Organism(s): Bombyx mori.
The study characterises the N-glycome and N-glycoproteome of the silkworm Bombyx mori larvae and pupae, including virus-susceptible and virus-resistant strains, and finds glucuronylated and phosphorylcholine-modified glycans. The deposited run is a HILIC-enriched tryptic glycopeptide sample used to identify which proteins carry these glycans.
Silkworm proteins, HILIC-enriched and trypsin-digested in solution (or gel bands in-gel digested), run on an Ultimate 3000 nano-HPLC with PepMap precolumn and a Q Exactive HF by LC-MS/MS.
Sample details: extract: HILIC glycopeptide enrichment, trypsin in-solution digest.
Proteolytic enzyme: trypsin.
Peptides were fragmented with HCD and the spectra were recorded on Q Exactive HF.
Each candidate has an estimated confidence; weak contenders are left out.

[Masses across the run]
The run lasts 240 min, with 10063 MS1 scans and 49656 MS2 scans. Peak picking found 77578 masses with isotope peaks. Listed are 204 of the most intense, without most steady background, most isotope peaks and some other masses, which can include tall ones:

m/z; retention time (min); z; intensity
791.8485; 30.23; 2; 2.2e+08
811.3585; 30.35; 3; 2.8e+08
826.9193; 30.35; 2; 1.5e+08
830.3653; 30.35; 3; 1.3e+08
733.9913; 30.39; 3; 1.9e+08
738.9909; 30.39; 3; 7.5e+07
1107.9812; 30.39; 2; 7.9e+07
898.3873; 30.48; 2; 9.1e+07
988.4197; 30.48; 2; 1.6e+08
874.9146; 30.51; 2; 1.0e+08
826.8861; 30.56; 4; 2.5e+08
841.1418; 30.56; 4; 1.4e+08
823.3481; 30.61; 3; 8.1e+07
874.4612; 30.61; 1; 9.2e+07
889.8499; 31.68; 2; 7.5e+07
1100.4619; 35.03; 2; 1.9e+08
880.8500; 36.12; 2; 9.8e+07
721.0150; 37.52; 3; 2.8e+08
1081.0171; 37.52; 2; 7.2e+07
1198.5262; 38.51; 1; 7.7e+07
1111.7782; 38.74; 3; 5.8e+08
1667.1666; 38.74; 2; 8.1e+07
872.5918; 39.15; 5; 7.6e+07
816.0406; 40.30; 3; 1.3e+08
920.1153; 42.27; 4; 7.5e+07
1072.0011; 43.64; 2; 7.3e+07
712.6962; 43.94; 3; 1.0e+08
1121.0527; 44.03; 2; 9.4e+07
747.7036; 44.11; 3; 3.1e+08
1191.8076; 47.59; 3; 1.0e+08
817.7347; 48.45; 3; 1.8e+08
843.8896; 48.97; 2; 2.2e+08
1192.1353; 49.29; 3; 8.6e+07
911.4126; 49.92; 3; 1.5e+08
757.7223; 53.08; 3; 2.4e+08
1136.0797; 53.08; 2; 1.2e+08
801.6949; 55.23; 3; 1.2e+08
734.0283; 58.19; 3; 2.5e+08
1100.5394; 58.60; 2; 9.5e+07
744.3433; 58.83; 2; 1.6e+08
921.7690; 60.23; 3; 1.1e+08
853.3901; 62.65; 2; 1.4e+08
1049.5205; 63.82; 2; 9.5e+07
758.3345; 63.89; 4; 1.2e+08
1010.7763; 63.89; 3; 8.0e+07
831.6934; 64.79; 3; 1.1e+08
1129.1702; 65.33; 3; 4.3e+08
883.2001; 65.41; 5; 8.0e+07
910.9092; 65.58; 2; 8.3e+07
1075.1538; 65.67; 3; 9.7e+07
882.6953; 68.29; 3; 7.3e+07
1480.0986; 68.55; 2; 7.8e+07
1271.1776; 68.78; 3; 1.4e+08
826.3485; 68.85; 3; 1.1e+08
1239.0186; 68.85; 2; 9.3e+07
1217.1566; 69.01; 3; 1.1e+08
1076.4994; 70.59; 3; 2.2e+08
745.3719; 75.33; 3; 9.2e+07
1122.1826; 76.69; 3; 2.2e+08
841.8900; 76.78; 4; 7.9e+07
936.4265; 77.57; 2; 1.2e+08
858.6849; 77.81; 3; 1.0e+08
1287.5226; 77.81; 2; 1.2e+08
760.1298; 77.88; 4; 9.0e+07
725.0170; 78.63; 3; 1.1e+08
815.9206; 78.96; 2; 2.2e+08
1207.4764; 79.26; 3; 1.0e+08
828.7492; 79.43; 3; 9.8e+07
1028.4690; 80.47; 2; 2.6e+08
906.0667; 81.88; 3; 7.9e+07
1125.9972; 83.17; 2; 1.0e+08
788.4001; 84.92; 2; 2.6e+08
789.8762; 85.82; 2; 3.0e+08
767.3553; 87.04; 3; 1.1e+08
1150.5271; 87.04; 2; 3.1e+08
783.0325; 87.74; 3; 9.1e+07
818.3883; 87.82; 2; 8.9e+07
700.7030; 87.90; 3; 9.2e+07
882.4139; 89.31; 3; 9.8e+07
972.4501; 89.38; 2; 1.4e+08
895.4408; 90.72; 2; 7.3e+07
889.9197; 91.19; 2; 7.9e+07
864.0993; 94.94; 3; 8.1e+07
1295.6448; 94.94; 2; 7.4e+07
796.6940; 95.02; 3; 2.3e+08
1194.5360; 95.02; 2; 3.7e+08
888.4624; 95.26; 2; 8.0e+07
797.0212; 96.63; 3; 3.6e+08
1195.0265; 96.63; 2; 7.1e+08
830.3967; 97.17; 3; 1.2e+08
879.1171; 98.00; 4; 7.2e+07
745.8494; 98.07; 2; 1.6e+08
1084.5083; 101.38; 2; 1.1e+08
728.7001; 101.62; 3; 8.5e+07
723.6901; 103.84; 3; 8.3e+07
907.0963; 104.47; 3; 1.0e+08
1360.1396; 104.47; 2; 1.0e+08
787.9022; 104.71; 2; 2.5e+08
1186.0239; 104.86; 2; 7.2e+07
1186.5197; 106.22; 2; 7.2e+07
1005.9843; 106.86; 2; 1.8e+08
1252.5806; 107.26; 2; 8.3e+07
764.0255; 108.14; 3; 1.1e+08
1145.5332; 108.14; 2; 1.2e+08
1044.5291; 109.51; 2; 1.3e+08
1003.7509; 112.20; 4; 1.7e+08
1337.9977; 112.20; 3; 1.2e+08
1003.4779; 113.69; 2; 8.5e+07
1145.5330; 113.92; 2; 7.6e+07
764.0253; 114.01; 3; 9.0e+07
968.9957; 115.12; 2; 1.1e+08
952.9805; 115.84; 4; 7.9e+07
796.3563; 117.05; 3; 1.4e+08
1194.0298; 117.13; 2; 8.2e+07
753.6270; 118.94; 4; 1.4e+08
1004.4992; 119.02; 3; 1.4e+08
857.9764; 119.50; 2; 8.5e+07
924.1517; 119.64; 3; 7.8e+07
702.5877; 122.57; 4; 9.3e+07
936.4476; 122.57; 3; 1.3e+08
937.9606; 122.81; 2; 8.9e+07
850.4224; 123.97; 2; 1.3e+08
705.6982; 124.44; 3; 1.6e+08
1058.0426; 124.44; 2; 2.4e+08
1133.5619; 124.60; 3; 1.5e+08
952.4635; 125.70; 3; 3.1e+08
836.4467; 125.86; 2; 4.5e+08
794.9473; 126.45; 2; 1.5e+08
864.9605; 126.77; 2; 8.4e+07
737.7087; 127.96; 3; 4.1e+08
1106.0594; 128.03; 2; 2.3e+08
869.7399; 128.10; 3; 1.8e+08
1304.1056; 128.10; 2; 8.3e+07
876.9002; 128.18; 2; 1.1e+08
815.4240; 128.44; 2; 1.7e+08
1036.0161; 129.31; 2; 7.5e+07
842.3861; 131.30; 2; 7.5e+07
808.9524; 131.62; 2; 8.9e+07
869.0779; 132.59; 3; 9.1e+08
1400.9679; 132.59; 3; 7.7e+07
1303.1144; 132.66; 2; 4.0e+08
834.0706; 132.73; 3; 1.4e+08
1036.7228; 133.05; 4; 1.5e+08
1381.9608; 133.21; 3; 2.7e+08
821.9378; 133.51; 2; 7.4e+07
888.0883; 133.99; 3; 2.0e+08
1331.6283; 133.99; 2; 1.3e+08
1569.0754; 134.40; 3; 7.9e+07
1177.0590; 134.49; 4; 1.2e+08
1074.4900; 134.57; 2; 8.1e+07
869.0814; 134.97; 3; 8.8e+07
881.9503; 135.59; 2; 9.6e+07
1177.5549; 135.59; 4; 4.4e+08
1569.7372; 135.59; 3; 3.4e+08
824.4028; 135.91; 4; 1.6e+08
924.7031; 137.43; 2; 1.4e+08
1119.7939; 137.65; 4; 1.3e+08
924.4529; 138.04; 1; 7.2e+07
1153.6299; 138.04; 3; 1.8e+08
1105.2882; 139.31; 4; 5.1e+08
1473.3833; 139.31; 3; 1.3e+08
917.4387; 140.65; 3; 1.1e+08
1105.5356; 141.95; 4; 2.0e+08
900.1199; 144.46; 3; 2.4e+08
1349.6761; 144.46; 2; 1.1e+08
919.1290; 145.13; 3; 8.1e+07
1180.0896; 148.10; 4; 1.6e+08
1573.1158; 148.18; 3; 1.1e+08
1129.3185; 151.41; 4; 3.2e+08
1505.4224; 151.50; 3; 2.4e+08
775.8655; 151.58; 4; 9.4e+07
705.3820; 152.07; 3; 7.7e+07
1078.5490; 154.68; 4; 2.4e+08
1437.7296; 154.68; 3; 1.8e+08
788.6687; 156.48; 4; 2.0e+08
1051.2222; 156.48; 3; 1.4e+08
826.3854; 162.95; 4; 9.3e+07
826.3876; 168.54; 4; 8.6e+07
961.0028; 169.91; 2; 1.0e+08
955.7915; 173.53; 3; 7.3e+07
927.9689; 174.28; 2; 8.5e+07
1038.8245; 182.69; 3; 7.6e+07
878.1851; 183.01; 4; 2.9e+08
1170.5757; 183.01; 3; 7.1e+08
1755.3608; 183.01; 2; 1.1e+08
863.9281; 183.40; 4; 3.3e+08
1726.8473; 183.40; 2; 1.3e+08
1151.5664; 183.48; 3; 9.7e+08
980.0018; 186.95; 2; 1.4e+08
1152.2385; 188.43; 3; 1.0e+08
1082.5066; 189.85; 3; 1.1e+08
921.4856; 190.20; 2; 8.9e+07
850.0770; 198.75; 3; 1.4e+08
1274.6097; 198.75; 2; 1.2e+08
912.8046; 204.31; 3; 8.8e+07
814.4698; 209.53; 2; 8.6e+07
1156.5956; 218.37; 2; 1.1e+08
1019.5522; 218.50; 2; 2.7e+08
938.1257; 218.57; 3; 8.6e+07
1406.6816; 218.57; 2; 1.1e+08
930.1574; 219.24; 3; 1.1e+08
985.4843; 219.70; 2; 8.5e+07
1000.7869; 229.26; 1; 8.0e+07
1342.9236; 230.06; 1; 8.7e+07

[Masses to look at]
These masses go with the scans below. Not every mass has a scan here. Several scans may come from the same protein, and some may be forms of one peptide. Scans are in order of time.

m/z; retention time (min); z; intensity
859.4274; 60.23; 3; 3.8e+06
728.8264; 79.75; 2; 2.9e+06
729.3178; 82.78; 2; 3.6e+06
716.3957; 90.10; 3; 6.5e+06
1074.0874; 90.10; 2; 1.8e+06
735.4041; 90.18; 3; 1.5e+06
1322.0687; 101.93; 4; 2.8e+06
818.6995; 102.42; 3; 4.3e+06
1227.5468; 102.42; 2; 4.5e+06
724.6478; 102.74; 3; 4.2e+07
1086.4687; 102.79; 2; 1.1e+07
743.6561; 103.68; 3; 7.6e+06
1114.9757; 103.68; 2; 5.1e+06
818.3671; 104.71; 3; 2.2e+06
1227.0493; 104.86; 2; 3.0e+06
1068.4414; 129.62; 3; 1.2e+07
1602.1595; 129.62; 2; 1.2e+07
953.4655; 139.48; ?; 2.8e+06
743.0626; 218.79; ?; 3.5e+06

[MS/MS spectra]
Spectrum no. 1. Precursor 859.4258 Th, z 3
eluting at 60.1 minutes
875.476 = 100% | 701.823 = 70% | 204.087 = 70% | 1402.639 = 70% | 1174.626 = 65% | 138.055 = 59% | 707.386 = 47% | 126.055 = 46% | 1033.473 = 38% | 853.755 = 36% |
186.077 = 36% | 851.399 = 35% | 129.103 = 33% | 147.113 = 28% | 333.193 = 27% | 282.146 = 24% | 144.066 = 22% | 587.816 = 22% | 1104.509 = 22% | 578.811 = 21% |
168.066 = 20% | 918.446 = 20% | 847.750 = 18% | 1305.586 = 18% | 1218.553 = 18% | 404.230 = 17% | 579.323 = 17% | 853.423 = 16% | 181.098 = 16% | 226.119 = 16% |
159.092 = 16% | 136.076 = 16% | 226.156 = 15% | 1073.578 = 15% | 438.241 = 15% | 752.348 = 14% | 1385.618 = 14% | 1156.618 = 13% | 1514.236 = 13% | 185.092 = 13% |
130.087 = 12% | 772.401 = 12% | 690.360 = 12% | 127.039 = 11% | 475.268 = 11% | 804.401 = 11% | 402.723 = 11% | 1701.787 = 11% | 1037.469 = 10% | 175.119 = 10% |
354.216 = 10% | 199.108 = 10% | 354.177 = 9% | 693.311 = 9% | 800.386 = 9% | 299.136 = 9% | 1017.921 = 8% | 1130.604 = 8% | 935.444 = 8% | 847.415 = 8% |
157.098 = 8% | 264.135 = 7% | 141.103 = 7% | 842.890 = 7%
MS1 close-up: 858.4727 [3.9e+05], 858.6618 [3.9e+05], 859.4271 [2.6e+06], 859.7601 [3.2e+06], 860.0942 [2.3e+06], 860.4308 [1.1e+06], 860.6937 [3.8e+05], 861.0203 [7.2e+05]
Putative IDs:
  KPQPQQPAPTTPSNADNNNTAAWK [99%]
Source protein: MBD domain-containing protein (A0A8R2M3T4)
Identified fragments:
147.113  y1
333.193  y2
404.230  y3
475.268  y4
690.360  y6
804.401  y7
918.446  y8
1033.473  y9
1104.509  y10
1218.553  y11
1305.586  y12
1402.639  y13
701.823  y13++
752.348  y14++
1701.787  y16
851.399  y16++
935.444  y18++
226.156  b2
354.216  b3
579.323  b5
707.386  b6
402.723  b7++
875.476  b8
438.241  b8++
1073.578  b10
1174.626  b11
587.816  b11++
772.401  b15++
129.103  y1-H2O
130.087  y1-NH3
1385.618  y13-NH3
693.311  y13-NH3++
842.890  y16-NH3++
1156.618  b11-H2O
578.811  b11-H2O++
853.423  precursor-H2O+++
853.755  precursor-NH3+++
157.098  internal PS-CO
181.098  internal PT-H2O
185.092  internal PS
199.108  internal PT
226.119  internal PQ
299.136  internal PSN
354.177  internal QPQ
159.092  imm W

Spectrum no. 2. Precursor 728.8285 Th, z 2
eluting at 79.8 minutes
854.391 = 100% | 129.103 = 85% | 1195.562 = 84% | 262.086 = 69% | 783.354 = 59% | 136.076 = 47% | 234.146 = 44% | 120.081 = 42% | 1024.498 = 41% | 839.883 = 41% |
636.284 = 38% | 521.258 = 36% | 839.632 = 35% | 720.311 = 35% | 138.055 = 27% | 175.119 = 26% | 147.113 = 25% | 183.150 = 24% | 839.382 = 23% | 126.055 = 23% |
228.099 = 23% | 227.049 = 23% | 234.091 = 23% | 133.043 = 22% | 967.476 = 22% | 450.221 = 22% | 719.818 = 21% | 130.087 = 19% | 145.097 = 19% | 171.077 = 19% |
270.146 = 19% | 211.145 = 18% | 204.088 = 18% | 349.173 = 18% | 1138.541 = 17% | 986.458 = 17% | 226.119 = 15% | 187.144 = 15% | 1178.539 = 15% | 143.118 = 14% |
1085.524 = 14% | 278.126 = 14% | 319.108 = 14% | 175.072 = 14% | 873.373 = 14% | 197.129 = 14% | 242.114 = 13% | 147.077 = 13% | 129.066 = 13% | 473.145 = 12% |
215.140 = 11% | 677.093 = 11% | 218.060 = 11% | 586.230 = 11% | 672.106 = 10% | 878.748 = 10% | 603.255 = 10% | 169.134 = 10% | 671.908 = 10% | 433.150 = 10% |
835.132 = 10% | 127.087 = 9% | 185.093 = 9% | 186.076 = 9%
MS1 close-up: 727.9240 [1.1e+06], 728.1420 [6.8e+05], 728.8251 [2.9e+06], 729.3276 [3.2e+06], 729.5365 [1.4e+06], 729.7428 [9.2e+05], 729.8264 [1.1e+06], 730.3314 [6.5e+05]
Putative IDs:
  TC(cam)GNGLAFDATDSK [99%]
Source protein: Gasp (733010, Q1HPN5)
Identified fragments:
147.113  y1
234.146  y2
349.173  y3
450.221  y4
521.258  y5
636.284  y6
783.354  y7
854.391  y8
967.476  y9
1024.498  y10
1138.541  y11
1195.562  y12
262.086  b2
319.108  b3
433.150  b4
603.255  b6
129.103  y1-H2O
130.087  y1-NH3
1178.539  y12-NH3
473.145  b5-NH3
586.230  b6-NH3
234.091  a2
719.818  precursor-H2O++
720.311  precursor-NH3++
218.060  internal C(cam)G
120.081  imm F
133.043  imm C(cam)

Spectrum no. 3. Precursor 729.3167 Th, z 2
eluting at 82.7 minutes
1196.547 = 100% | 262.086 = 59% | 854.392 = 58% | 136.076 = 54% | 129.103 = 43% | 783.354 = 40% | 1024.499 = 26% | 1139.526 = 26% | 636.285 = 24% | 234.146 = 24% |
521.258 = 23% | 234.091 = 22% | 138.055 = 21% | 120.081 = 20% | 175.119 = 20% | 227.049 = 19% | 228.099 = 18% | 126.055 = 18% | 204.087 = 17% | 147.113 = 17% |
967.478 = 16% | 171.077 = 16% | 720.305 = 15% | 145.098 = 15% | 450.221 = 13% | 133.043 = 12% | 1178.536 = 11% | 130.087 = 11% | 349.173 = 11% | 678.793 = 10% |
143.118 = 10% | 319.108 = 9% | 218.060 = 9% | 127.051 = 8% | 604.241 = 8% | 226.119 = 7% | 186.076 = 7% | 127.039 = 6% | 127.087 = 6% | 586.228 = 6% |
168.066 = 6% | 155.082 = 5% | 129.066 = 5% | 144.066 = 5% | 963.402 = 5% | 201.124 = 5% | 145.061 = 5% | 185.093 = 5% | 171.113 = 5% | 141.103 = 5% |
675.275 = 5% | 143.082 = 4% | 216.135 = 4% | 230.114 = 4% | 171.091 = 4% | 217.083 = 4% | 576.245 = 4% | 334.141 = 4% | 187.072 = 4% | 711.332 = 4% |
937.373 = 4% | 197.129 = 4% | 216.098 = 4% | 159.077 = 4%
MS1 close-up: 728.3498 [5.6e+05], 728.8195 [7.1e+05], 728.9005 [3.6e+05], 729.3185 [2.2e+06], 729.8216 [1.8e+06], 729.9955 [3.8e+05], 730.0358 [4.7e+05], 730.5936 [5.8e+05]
Compared with scan 2, the neutral mass is about 0.98 Da heavier. The peaks in common include scan 2's y3, y4, y5, y6, y7, y8, y9 and y10. Shifted by that mass: that scan's b6 to 604.241, y11 to 1139.526, y12 to 1196.547.
Putative IDs:
  TC(cam)GN(deam)GLAFDATDSK [99%]
Source protein: Gasp (733010, Q1HPN5)
Identified fragments:
147.113  y1
234.146  y2
349.173  y3
450.221  y4
521.258  y5
636.285  y6
783.354  y7
854.392  y8
967.478  y9
1024.499  y10
1139.526  y11
1196.547  y12
678.793  y13++
262.086  b2
319.108  b3
604.241  b6
675.275  b7
937.373  b9
129.103  y1-H2O
130.087  y1-NH3
216.135  y2-H2O
1178.536  y12-H2O
586.228  b6-H2O
234.091  a2
576.245  a6
720.305  precursor-H2O++
143.118  internal GL-CO
159.077  internal DA-CO
171.113  internal GL
187.072  internal DA
217.083  internal TD
218.060  internal C(cam)G
334.141  internal AFD
120.081  imm F
133.043  imm C(cam)

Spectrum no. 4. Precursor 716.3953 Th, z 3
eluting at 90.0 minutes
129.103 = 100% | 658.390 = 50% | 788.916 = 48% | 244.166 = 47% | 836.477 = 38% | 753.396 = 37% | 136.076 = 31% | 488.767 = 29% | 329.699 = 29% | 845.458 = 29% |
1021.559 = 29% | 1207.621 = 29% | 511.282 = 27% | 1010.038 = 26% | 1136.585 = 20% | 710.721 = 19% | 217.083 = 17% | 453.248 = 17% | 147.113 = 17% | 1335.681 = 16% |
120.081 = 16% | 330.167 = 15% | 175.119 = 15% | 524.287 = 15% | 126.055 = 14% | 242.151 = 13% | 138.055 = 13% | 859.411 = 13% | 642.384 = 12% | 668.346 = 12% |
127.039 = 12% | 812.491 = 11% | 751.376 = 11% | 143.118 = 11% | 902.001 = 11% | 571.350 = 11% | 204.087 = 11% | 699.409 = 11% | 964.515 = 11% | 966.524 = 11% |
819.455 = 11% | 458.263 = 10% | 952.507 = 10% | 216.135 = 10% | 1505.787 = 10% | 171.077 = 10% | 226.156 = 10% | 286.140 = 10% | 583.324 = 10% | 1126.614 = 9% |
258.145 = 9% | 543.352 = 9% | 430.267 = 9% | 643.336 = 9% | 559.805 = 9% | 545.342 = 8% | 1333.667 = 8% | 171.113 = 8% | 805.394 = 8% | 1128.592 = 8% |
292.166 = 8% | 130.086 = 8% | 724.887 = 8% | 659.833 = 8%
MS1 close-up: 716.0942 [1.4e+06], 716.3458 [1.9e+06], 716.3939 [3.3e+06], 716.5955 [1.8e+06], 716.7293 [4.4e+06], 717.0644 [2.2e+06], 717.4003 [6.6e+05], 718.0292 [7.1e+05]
Putative IDs:
  KSELLAGLQADGQPRPNQPK [99%]
Source protein: Gasp (733010, Q1HPN5)
Identified fragments:
147.113  y1
244.166  y2
583.324  y5
292.166  y5++
836.477  y7
1021.559  y9
511.282  y9++
1136.585  y10
1207.621  y11
1335.681  y12
668.346  y12++
724.887  y13++
1505.787  y14
753.396  y14++
788.916  y15++
845.458  y16++
902.001  y17++
966.524  y18++
1010.038  y19++
216.135  b2
458.263  b4
571.350  b5
642.384  b6
699.409  b7
812.491  b8
1126.614  b11
952.507  b18++
129.103  y1-H2O
130.086  y1-NH3
226.156  y2-H2O
819.455  y7-NH3
659.833  y12-NH3++
430.267  a4
543.352  a5
710.721  precursor-NH3+++
143.118  internal GL-CO
171.113  internal GL
217.083  internal SE
242.151  internal LQ
330.167  internal SEL

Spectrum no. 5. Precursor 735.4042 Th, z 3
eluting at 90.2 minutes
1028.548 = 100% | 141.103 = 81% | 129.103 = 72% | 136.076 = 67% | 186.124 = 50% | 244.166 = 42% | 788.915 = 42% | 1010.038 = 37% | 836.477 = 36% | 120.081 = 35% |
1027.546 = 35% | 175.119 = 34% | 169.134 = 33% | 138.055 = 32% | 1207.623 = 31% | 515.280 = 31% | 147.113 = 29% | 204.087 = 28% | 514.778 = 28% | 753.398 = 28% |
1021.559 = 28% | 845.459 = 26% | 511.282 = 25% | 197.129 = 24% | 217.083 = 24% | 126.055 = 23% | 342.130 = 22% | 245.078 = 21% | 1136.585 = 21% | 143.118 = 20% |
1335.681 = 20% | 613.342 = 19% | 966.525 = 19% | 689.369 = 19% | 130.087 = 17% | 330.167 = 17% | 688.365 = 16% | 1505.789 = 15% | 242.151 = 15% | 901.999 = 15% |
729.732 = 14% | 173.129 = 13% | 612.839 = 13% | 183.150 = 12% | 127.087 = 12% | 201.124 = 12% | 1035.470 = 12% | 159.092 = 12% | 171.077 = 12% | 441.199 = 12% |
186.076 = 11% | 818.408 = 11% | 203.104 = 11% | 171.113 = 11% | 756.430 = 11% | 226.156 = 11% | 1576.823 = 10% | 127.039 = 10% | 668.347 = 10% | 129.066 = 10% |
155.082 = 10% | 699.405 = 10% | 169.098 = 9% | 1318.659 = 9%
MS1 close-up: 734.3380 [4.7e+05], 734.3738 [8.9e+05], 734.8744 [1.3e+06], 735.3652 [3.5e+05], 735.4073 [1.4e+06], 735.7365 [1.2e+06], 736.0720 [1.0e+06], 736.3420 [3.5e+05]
Compared with scan 4, the neutral mass is about 57.03 Da heavier. Recurring here: scan 4's y12++, y14, y14++, y15++, y16++, y17++, y18++ and y19++. Moved by the same mass: that scan's b4 to 515.280, b6 to 699.405, b7 to 756.430.
Putative IDs:
  (cam)-KSELLAGLQADGQPRPNQPK [80%]
  K(cam)SELLAGLQADGQPRPNQPK [10%]
Same sequence; the site is what is uncertain.
Source protein: Gasp (733010, Q1HPN5)
Identified fragments (top candidate):
147.113  y1
244.166  y2
836.477  y7
1021.559  y9
511.282  y9++
1136.585  y10
1207.623  y11
1335.681  y12
668.347  y12++
1505.789  y14
753.398  y14++
1576.823  y15
788.915  y15++
845.459  y16++
901.999  y17++
966.525  y18++
1010.038  y19++
186.124  b1
515.280  b4
699.405  b6
756.430  b7
129.103  y1-H2O
130.087  y1-NH3
226.156  y2-H2O
1318.659  y12-NH3
242.151  internal LAG
330.167  internal SEL

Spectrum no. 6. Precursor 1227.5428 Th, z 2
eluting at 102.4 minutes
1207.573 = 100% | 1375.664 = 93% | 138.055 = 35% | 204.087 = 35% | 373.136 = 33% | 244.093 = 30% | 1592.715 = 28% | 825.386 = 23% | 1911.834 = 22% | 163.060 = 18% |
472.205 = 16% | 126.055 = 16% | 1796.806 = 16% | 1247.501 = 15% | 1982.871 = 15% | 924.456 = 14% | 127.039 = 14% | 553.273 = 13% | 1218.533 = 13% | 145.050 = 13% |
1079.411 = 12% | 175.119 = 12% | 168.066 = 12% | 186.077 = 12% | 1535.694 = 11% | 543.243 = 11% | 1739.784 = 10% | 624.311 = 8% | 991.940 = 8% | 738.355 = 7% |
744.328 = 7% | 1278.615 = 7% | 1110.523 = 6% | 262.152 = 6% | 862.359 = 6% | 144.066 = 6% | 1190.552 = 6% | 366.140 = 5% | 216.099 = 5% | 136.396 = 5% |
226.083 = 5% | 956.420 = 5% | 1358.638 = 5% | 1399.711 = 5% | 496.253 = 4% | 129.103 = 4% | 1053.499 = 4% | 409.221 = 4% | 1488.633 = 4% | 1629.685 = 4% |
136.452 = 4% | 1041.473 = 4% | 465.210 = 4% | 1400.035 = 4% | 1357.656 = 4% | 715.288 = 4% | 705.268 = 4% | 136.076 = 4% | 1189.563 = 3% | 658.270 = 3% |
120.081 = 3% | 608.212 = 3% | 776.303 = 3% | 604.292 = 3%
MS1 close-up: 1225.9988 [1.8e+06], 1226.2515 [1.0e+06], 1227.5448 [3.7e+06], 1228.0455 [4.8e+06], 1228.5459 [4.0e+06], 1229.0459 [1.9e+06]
Putative IDs:
  NEEVAN(deam)GFGC(cam)PAPGEVSNAGSFSR [99%]
Source protein: Gasp (733010, Q1HPN5)
Identified fragments:
175.119  y1
262.152  y2
409.221  y3
496.253  y4
553.273  y5
624.311  y6
738.355  y7
825.386  y8
924.456  y9
1053.499  y10
1110.523  y11
1207.573  y12
604.292  y12++
1278.615  y13
1375.664  y14
1535.694  y15
1592.715  y16
1739.784  y17
1796.806  y18
1911.834  y19
956.420  y19++
1982.871  y20
991.940  y20++
1041.473  y21++
244.093  b2
373.136  b3
472.205  b4
543.243  b5
658.270  b6
715.288  b7
862.359  b8
1079.411  b10
1247.501  b12
1629.685  b16
1189.563  y12-H2O
1190.552  y12-NH3
1357.656  y14-H2O
1358.638  y14-NH3
226.083  b2-H2O
216.099  a2
1218.533  precursor-H2O++
120.081  imm F

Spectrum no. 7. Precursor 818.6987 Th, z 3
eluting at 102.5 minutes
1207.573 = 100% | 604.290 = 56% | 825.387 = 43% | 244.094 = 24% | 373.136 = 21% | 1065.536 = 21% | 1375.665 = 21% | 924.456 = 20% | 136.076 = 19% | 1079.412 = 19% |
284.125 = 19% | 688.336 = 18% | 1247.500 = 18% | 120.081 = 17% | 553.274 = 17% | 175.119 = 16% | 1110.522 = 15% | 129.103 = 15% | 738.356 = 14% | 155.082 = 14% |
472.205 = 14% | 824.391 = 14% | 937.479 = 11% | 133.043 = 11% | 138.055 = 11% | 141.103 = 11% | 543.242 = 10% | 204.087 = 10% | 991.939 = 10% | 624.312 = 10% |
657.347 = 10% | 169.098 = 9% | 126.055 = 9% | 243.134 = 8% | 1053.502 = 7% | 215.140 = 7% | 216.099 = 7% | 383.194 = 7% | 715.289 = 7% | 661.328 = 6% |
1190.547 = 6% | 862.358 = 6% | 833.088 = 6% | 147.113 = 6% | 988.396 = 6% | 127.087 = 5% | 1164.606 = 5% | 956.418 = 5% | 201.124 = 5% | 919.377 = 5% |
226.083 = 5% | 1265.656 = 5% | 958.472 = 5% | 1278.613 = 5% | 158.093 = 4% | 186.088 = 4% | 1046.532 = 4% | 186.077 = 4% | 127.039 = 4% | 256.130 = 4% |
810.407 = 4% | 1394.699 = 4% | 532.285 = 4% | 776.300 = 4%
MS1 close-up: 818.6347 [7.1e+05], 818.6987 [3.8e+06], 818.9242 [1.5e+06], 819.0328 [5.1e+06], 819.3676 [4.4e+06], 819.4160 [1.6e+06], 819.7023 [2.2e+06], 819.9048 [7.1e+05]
The same neutral mass as scan 6, at another charge and at about the same time. Recurring here: scan 6's y10, y11, y12, y12++, y13, y14, y19++ and y20++.
Putative IDs:
  NEEVAN(deam)GFGC(cam)PAPGEVSNAGSFSR [95%]
Source protein: Gasp (733010, Q1HPN5)
Identified fragments:
175.119  y1
553.274  y5
624.312  y6
738.356  y7
825.387  y8
924.456  y9
1053.502  y10
1110.522  y11
1207.573  y12
604.290  y12++
1278.613  y13
1375.665  y14
688.336  y14++
956.418  y19++
991.939  y20++
244.094  b2
373.136  b3
472.205  b4
543.242  b5
715.289  b7
862.358  b8
919.377  b9
1079.412  b10
1247.500  b12
158.093  y1-NH3
1190.547  y12-NH3
226.083  b2-H2O
216.099  a2
127.087  internal PG-CO
141.103  internal PA-CO
155.082  internal PG
169.098  internal PA
186.088  internal NA
284.125  internal PGE
383.194  internal PGEV
120.081  imm F
133.043  imm C(cam)

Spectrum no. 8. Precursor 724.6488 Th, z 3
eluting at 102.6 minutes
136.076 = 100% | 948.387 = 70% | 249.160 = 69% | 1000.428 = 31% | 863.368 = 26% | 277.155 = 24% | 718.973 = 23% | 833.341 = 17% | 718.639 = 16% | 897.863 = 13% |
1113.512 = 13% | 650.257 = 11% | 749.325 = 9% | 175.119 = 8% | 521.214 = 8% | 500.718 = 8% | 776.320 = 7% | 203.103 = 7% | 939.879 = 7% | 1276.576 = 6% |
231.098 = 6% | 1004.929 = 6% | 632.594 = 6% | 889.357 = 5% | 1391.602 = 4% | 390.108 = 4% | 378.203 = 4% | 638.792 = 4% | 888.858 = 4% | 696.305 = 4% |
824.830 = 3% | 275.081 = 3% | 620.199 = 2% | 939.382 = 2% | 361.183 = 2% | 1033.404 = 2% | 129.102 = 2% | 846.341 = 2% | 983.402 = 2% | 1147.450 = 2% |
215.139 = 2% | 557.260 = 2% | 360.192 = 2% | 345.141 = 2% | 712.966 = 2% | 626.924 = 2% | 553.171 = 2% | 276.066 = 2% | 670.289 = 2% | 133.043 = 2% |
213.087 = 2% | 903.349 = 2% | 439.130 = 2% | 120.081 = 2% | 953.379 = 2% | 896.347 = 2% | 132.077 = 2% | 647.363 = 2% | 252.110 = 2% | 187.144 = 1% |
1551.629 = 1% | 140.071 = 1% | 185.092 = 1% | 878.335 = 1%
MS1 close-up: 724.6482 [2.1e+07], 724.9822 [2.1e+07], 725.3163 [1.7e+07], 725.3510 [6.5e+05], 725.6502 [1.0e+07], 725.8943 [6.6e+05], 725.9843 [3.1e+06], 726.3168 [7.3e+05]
Putative IDs:
  YLTENC(cam)DYLHNVEC(cam)GER [99%]
Source protein: Gasp (733010, Q1HPN5)
Identified fragments:
175.119  y1
361.183  y3
521.214  y4
650.257  y5
749.325  y6
863.368  y7
1000.428  y8
500.718  y8++
1113.512  y9
557.260  y9++
1276.576  y10
638.792  y10++
1391.602  y11
696.305  y11++
1551.629  y12
776.320  y12++
833.341  y13++
897.863  y14++
948.387  y15++
632.594  y15+++
1004.929  y16++
670.289  y16+++
277.155  b2
378.203  b3
896.347  b7
846.341  y7-NH3
983.402  y8-NH3
824.830  y13-NH3++
888.858  y14-H2O++
889.357  y14-NH3++
939.382  y15-H2O++
939.879  y15-NH3++
360.192  b3-H2O
878.335  b7-H2O
249.160  a2
718.639  precursor-H2O+++
718.973  precursor-NH3+++
187.144  internal LT-CO
203.103  internal TE-CO
213.087  internal TE-H2O
215.139  internal LT
231.098  internal TE
252.110  internal HN
275.081  internal NC(cam)
276.066  internal C(cam)D
345.141  internal TEN
390.108  internal NC(cam)D
439.130  internal C(cam)DY
553.171  internal NC(cam)DY
133.043  imm C(cam)
136.076  imm Y

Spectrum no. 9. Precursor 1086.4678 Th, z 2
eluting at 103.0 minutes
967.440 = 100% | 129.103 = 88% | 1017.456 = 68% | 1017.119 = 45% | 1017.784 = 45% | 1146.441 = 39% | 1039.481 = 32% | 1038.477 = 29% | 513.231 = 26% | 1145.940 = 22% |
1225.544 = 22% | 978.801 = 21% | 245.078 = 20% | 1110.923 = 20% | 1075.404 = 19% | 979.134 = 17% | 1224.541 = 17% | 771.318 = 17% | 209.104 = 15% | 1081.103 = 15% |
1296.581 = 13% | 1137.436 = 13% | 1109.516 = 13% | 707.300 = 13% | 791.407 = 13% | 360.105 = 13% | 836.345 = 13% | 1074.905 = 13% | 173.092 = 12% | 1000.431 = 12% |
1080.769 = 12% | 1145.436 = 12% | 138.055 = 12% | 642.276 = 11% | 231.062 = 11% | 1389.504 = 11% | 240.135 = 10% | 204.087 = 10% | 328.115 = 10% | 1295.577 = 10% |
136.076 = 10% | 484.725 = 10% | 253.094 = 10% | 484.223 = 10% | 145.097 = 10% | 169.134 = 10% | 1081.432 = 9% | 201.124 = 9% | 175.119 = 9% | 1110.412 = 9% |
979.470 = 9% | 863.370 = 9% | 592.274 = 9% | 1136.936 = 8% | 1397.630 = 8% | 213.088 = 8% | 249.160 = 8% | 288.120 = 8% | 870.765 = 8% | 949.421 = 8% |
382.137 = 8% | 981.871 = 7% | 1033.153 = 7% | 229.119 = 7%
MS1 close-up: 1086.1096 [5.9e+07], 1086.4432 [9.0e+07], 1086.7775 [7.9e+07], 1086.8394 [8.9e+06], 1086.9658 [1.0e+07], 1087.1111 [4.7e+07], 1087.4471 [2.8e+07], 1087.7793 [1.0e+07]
Same neutral mass as scan 8, in a different charge state and at about the same time. Shared peaks include that scan's y1, y7 and y8.
Putative IDs:
  YLTENC(cam)DYLHNVEC(cam)GER [60%]
Source protein: Gasp (733010, Q1HPN5), if the peptide is right
Identified fragments:
175.119  y1
863.370  y7
1000.431  y8
249.160  a2
136.076  imm Y

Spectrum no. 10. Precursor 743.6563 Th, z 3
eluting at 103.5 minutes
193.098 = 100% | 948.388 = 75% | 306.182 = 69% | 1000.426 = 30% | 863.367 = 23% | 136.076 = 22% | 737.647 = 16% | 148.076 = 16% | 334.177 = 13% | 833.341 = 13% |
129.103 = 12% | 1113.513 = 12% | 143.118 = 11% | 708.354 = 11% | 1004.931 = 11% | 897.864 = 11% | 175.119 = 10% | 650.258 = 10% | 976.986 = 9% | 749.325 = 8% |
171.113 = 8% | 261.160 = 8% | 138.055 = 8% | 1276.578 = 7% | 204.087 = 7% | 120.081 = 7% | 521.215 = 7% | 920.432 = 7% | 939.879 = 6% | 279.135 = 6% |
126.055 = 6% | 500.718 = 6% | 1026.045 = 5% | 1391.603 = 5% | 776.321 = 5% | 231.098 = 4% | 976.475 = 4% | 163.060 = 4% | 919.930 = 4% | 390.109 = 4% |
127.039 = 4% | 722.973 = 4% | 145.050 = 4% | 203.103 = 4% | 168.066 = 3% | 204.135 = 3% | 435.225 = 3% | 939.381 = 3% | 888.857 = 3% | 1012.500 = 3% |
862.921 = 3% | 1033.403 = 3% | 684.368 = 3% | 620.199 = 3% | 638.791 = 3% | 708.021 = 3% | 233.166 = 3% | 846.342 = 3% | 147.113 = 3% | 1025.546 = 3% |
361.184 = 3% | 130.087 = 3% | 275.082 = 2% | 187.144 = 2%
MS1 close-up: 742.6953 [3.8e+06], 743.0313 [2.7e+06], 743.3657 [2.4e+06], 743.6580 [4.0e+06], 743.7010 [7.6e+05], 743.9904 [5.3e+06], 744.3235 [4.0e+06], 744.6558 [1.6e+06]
Compared with scan 8, this peptide measures about 57.02 Da heavier. The peaks in common include scan 8's y10, y10++, y11, y12++, y13++, y14++, y15++ and y16++. Moved by the same mass: scan 8's b2 to 334.177, b3 to 435.225.
Putative IDs:
  (cam)-YLTENC(cam)DYLHNVEC(cam)GER [80%]
Source protein: Gasp (733010, Q1HPN5), if the peptide is right
Identified fragments:
175.119  y1
361.184  y3
521.215  y4
650.258  y5
749.325  y6
863.367  y7
1000.426  y8
500.718  y8++
1113.513  y9
1276.578  y10
638.791  y10++
1391.603  y11
776.321  y12++
833.341  y13++
897.864  y14++
948.388  y15++
1004.931  y16++
334.177  b2
435.225  b3
846.342  y7-NH3
888.857  y14-H2O++
939.381  y15-H2O++
939.879  y15-NH3++
193.098  a1
306.182  a2
737.647  precursor-H2O+++
203.103  internal TE-CO
231.098  internal TE
275.082  internal NC(cam)
390.109  internal NC(cam)D
136.076  imm Y

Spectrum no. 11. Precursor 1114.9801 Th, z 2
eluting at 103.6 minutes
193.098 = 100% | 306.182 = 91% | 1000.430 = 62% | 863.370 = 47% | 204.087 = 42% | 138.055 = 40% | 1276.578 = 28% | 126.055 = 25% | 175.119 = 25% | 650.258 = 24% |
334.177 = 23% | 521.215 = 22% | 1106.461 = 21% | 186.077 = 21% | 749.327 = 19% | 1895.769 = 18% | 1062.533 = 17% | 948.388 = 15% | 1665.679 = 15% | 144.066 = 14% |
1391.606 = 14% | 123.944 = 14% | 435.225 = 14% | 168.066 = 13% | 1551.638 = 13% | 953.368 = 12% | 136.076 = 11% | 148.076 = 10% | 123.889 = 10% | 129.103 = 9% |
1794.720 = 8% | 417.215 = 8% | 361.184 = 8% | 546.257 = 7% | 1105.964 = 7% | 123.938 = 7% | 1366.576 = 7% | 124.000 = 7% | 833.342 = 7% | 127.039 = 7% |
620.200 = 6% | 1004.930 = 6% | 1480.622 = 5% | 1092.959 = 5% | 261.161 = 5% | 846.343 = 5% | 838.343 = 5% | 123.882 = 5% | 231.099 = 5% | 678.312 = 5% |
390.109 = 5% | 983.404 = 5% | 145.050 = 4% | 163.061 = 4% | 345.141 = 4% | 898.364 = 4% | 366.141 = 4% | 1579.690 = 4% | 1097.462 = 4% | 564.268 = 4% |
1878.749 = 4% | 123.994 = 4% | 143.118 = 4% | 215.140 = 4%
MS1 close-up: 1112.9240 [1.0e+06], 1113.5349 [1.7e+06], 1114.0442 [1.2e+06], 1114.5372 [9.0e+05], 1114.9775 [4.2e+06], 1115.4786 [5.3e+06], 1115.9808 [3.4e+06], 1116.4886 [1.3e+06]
Against scan 8, this peptide measures about 57.02 Da heavier. Recurring here: that scan's y7, y8, y10, y11, y12, y13++, y15++ and y16++. Shifted by that mass: scan 8's b2 to 334.177, b3 to 435.225, b7 to 953.368.
Putative IDs:
  (cam)-YLTENC(cam)DYLHNVEC(cam)GER [80%]
Source protein: Gasp (733010, Q1HPN5), if the peptide is right
Identified fragments:
175.119  y1
361.184  y3
521.215  y4
650.258  y5
749.327  y6
863.370  y7
1000.430  y8
1276.578  y10
1391.606  y11
1551.638  y12
1665.679  y13
833.342  y13++
1794.720  y14
1895.769  y15
948.388  y15++
1004.930  y16++
334.177  b2
435.225  b3
564.268  b4
678.312  b5
838.343  b6
953.368  b7
1366.576  b10
1480.622  b11
1579.690  b12
846.343  y7-NH3
983.404  y8-NH3
1878.749  y15-NH3
417.215  b3-H2O
546.257  b4-H2O
193.098  a1
306.182  a2
1105.964  precursor-H2O++
1106.461  precursor-NH3++
215.140  internal LT
231.099  internal TE
345.141  internal TEN
390.109  internal NC(cam)D
136.076  imm Y

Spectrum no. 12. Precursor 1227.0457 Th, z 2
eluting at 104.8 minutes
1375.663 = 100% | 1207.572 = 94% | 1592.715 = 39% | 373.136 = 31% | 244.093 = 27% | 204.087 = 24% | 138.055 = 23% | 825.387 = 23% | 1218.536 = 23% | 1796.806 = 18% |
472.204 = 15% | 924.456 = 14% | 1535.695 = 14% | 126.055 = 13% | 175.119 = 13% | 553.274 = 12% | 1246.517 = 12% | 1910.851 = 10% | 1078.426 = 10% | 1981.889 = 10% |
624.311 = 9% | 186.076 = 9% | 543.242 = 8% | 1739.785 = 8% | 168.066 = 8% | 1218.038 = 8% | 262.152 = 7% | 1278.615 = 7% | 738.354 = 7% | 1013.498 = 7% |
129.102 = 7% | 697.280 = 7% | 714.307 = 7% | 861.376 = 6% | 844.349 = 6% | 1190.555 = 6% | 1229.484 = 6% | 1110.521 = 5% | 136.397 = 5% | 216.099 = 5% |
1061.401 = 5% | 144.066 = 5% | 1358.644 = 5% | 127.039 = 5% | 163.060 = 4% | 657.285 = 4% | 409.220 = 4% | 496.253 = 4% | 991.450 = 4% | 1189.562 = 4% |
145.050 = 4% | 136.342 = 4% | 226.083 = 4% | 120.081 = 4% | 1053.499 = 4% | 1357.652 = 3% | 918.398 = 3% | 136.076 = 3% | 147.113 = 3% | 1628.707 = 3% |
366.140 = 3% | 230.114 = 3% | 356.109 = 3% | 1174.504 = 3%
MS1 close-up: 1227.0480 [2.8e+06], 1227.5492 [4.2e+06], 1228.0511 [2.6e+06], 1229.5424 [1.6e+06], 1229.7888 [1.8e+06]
Against scan 6, the neutral mass is about 0.99 Da lighter. Recurring here: scan 6's y11, y12, y13, y14, y15, y16, y17 and y18. Shifted by that mass: that scan's b6 to 657.285, b7 to 714.307, b8 to 861.376, b10 to 1078.426, b12 to 1246.517.
Putative IDs:
  NEEVANGFGC(cam)PAPGEVSNAGSFSR [99%]
Source protein: Gasp (733010, Q1HPN5)
Identified fragments:
175.119  y1
262.152  y2
409.220  y3
496.253  y4
553.274  y5
624.311  y6
738.354  y7
825.387  y8
924.456  y9
1053.499  y10
1110.521  y11
1207.572  y12
1278.615  y13
1375.663  y14
1535.695  y15
1592.715  y16
1739.785  y17
1796.806  y18
1910.851  y19
1981.889  y20
991.450  y20++
244.093  b2
373.136  b3
472.204  b4
543.242  b5
657.285  b6
714.307  b7
861.376  b8
918.398  b9
1078.426  b10
1246.517  b12
1628.707  b16
1189.562  y12-H2O
1190.555  y12-NH3
1357.652  y14-H2O
1358.644  y14-NH3
226.083  b2-H2O
356.109  b3-NH3
697.280  b7-NH3
844.349  b8-NH3
1061.401  b10-NH3
1229.484  b12-NH3
216.099  a2
1218.038  precursor-H2O++
1218.536  precursor-NH3++
120.081  imm F

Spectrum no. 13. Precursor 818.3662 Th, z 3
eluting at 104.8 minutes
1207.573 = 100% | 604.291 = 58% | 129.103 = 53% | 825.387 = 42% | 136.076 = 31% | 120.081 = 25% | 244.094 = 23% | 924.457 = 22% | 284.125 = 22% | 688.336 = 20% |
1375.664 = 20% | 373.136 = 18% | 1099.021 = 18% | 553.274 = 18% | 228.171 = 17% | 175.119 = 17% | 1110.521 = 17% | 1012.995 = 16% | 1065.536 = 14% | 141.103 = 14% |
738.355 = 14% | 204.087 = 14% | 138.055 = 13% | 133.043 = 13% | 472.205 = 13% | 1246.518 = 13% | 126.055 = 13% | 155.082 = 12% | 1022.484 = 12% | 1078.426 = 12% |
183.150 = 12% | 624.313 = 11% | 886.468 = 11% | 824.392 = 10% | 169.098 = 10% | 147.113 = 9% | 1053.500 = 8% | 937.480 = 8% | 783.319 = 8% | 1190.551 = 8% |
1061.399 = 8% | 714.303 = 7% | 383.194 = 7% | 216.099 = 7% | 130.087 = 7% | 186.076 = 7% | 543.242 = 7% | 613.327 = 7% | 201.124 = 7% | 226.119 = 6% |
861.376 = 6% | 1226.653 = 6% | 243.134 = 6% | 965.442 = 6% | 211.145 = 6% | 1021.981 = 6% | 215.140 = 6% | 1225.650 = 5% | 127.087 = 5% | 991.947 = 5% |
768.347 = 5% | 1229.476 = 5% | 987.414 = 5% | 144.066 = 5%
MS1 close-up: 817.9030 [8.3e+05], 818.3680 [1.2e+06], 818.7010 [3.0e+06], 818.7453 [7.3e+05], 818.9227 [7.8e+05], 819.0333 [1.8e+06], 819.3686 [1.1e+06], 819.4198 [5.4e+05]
The same neutral mass as scan 12, at another charge and at about the same time. Recurring here: that scan's y6, y7, y8, y9, y10, y11, y12 and y14.
Putative IDs:
  NEEVANGFGC(cam)PAPGEVSNAGSFSR [99%]
Source protein: Gasp (733010, Q1HPN5)
Identified fragments:
175.119  y1
553.274  y5
624.313  y6
738.355  y7
825.387  y8
924.457  y9
1053.500  y10
1110.521  y11
1207.573  y12
604.291  y12++
1375.664  y14
688.336  y14++
768.347  y15++
244.094  b2
373.136  b3
472.205  b4
543.242  b5
714.303  b7
861.376  b8
1078.426  b10
1246.518  b12
1190.551  y12-NH3
1061.399  b10-NH3
216.099  a2
127.087  internal PG-CO
141.103  internal PA-CO
155.082  internal PG
169.098  internal PA
226.119  internal APG
284.125  internal PGE
383.194  internal PGEV
120.081  imm F
133.043  imm C(cam)

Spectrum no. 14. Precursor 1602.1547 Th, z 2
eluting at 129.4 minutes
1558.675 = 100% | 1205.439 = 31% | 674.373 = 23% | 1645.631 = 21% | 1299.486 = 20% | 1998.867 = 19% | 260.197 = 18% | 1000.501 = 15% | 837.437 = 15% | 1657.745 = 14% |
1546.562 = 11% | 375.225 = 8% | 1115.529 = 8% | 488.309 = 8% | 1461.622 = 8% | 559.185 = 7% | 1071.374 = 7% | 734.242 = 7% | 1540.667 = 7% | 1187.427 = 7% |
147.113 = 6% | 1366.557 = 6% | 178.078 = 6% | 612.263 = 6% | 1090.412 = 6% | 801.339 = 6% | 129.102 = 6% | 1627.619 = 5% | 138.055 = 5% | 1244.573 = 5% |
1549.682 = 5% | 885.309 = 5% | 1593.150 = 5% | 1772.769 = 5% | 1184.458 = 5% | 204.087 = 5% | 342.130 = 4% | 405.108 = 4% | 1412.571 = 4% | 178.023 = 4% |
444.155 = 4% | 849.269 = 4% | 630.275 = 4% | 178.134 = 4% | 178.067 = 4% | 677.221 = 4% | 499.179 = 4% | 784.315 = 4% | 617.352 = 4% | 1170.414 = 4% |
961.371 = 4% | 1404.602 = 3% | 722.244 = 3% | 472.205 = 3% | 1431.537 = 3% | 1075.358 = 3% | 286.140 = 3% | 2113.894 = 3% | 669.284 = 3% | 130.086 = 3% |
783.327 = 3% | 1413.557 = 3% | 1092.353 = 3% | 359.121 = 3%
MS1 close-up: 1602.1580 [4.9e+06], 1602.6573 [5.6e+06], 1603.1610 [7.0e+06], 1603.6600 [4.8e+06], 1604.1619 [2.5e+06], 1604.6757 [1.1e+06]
Putative IDs:
  IGDADGTGNC(cam)EDPEDVPGC(cam)EDYYGELDLK [99%]
Source protein: Gasp (733010, Q1HPN5)
Identified fragments:
147.113  y1
260.197  y2
375.225  y3
488.309  y4
617.352  y5
674.373  y6
837.437  y7
1000.501  y8
1115.529  y9
1244.573  y10
1404.602  y11
1461.622  y12
1558.675  y13
1657.745  y14
1772.769  y15
1998.867  y17
2113.894  y18
1366.557  y24++
286.140  b3
472.205  b5
630.275  b7
801.339  b9
961.371  b10
1090.412  b11
1205.439  b12
1431.537  b14
1546.562  b15
1645.631  b16
129.102  y1-H2O
130.086  y1-NH3
1540.667  y13-H2O
612.263  b7-H2O
669.284  b8-H2O
783.327  b9-H2O
784.315  b9-NH3
1187.427  b12-H2O
1627.619  b16-H2O
1593.150  precursor-H2O++
342.130  internal EDP
359.121  internal GDAD
405.108  internal C(cam)ED
444.155  internal PGC(cam)E
559.185  internal PGC(cam)ED
722.244  internal PGC(cam)EDY

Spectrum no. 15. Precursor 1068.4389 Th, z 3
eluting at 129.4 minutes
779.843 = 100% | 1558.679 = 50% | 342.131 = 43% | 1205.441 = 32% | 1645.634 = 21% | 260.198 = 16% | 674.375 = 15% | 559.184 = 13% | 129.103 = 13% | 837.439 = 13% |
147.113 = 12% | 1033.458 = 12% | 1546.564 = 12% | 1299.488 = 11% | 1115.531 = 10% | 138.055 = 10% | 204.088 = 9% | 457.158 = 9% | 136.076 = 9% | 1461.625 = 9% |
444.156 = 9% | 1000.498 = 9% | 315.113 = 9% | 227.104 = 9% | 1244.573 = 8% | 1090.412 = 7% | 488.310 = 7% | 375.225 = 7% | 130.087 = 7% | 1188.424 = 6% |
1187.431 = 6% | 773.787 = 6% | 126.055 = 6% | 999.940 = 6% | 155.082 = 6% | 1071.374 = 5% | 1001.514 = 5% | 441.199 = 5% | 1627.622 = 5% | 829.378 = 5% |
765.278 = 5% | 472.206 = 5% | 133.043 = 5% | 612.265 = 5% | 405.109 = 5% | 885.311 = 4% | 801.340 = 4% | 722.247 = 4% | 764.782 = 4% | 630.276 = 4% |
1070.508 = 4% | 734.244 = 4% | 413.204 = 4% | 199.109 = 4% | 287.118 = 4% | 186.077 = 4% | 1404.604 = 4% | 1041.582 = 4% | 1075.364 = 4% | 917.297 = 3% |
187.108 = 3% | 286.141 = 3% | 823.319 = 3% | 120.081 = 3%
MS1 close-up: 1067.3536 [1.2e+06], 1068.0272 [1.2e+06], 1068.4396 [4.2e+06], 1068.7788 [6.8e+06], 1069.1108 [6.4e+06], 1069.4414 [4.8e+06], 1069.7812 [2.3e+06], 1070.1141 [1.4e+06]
Same neutral mass as scan 14, at another charge and at about the same time. The peaks in common include that scan's y6, y7, y8, y9, y10, y11, y12 and y13.
Putative IDs:
  IGDADGTGNC(cam)EDPEDVPGC(cam)EDYYGELDLK [99%]
Source protein: Gasp (733010, Q1HPN5)
Identified fragments:
147.113  y1
260.198  y2
375.225  y3
488.310  y4
674.375  y6
837.439  y7
1000.498  y8
1115.531  y9
1244.573  y10
1404.604  y11
1461.625  y12
1558.679  y13
779.843  y13++
829.378  y14++
999.940  y17++
286.141  b3
472.206  b5
630.276  b7
801.340  b9
1090.412  b11
1205.441  b12
1546.564  b15
1645.634  b16
129.103  y1-H2O
130.087  y1-NH3
612.265  b7-H2O
1187.431  b12-H2O
1188.424  b12-NH3
1627.622  b16-H2O
155.082  internal PG
199.109  internal PE-CO
227.104  internal PE
315.113  internal PGC(cam)
342.131  internal EDP
405.109  internal C(cam)ED
441.199  internal PEDV
444.156  internal PGC(cam)E
457.158  internal DPED
559.184  internal PGC(cam)ED
722.247  internal PGC(cam)EDY
133.043  imm C(cam)
136.076  imm Y

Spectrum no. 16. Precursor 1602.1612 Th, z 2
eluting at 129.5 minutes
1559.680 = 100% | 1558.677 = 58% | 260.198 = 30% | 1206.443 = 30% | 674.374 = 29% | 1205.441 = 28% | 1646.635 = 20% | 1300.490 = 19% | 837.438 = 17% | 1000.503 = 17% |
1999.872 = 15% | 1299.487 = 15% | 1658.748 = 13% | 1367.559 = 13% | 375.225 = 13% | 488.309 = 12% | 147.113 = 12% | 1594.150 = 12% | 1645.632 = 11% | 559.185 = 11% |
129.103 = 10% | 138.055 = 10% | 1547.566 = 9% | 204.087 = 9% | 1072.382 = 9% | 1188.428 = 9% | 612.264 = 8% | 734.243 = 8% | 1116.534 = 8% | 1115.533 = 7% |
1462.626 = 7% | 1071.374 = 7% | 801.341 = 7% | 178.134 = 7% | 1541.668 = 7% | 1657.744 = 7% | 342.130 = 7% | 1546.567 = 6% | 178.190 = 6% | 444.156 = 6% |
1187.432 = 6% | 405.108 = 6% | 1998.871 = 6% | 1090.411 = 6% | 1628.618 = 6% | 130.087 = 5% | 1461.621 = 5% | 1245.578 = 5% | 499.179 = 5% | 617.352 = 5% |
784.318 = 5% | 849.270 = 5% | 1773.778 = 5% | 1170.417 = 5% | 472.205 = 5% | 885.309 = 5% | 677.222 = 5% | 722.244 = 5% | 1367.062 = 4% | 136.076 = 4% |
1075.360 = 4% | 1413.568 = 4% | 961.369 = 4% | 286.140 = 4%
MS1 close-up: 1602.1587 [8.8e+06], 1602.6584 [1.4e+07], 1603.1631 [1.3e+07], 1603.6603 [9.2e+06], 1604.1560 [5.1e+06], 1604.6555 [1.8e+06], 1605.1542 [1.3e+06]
The same neutral mass as scan 15, at another charge and at about the same time. Shared peaks include scan 15's y3, y4, y6, y7, y8, y9, y12 and y13.
Putative IDs:
  IGDADGTGNC(cam)EDPEDVPGC(cam)EDYYGELDLK [99%]
Source protein: Gasp (733010, Q1HPN5)
Identified fragments:
147.113  y1
260.198  y2
375.225  y3
488.309  y4
617.352  y5
674.374  y6
837.438  y7
1000.503  y8
1115.533  y9
1461.621  y12
1558.677  y13
1657.744  y14
1998.871  y17
286.140  b3
472.205  b5
801.341  b9
961.369  b10
1090.411  b11
1205.441  b12
1546.567  b15
1645.632  b16
129.103  y1-H2O
130.087  y1-NH3
612.264  b7-H2O
784.318  b9-NH3
1187.432  b12-H2O
1628.618  b16-NH3
342.130  internal EDP
405.108  internal C(cam)ED
444.156  internal PGC(cam)E
559.185  internal PGC(cam)ED
722.244  internal PGC(cam)EDY
136.076  imm Y
1116.534  y9 iso1
1188.428  b12-H2O iso1
1206.443  b12 iso1
1462.626  y12 iso1
1547.566  b15 iso1
1559.680  y13 iso1
1646.635  b16 iso1
1658.748  y14 iso1

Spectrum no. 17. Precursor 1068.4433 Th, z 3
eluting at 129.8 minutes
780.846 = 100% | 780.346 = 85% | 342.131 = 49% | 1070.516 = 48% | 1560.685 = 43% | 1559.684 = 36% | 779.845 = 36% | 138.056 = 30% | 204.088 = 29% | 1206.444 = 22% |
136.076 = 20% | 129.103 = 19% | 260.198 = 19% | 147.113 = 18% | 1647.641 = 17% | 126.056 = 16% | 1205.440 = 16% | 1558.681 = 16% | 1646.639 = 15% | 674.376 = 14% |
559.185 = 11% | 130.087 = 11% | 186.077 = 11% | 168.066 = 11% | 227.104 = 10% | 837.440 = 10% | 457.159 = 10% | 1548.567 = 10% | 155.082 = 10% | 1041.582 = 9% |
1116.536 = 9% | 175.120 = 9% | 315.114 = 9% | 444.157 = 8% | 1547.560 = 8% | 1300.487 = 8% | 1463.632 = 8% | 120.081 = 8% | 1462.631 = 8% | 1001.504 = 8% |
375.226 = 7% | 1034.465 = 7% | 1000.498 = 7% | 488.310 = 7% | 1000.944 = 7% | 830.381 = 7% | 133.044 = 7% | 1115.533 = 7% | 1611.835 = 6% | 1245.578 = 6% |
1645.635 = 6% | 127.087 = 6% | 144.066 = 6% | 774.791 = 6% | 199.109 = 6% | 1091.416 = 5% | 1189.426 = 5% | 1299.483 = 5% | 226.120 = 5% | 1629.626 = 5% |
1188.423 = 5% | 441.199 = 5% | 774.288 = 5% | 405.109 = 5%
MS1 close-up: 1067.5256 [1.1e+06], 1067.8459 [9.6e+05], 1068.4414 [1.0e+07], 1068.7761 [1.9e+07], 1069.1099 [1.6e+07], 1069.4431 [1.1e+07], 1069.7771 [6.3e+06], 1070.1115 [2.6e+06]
The same neutral mass as scan 16, in a different charge state and at about the same time. Shared peaks include that scan's y2, y3, y4, y6, y7, y8, y9 and y13.
Putative IDs:
  IGDADGTGNC(cam)EDPEDVPGC(cam)EDYYGELDLK [90%]
Source protein: Gasp (733010, Q1HPN5)
Identified fragments:
147.113  y1
260.198  y2
375.226  y3
488.310  y4
674.376  y6
837.440  y7
1000.498  y8
1115.533  y9
1558.681  y13
779.845  y13++
1205.440  b12
1645.635  b16
129.103  y1-H2O
130.087  y1-NH3
1188.423  b12-NH3
315.114  internal PGC(cam)
342.131  internal EDP
405.109  internal C(cam)ED
441.199  internal PEDV
444.157  internal PGC(cam)E
457.159  internal DPED
559.185  internal PGC(cam)ED
133.044  imm C(cam)
136.076  imm Y
1001.504  y8 iso1
1116.536  y9 iso1
1189.426  b12-NH3 iso1
1206.444  b12 iso1

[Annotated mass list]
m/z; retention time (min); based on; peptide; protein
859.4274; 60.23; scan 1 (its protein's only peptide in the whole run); KPQPQQPAPTTPSNADNNNTAAWK; MBD domain-containing protein (A0A8R2M3T4) (rests on one peptide)
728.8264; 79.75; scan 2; TC(cam)GNGLAFDATDSK; Gasp (Q1HPN5)
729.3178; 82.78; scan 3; TC(cam)GN(deam)GLAFDATDSK; Gasp (Q1HPN5)
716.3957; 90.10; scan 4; KSELLAGLQADGQPRPNQPK; Gasp (Q1HPN5)
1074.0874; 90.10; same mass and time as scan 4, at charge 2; KSELLAGLQADGQPRPNQPK; Gasp (Q1HPN5)
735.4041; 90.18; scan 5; (cam)-KSELLAGLQADGQPRPNQPK (site uncertain); Gasp (Q1HPN5)
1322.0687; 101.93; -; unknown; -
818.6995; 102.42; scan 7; NEEVAN(deam)GFGC(cam)PAPGEVSNAGSFSR; Gasp (Q1HPN5)
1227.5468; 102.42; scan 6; NEEVAN(deam)GFGC(cam)PAPGEVSNAGSFSR; Gasp (Q1HPN5)
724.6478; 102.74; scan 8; YLTENC(cam)DYLHNVEC(cam)GER; Gasp (Q1HPN5)
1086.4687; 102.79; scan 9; YLTENC(cam)DYLHNVEC(cam)GER (uncertain); Gasp (Q1HPN5), if the peptide is right
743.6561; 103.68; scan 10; (cam)-YLTENC(cam)DYLHNVEC(cam)GER (uncertain); Gasp (Q1HPN5), if the peptide is right
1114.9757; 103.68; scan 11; (cam)-YLTENC(cam)DYLHNVEC(cam)GER (uncertain); Gasp (Q1HPN5), if the peptide is right
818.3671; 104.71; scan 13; NEEVANGFGC(cam)PAPGEVSNAGSFSR; Gasp (Q1HPN5)
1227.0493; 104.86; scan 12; NEEVANGFGC(cam)PAPGEVSNAGSFSR; Gasp (Q1HPN5)
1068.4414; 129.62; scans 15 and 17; IGDADGTGNC(cam)EDPEDVPGC(cam)EDYYGELDLK; Gasp (Q1HPN5)
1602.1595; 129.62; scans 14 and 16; IGDADGTGNC(cam)EDPEDVPGC(cam)EDYYGELDLK; Gasp (Q1HPN5)
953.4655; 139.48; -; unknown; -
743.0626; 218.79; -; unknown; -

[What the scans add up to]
- Scans 2, 3, 4, 5, 6, 7, 8, 12, 13, 14, 15, 16 and 17: 5 peptides of Gasp (733010, Q1HPN5). These scans cover residues 52-82, 147-170, 201-229 and 233-252 of its 262 residues. Scans 9, 10 and 11 may belong here too.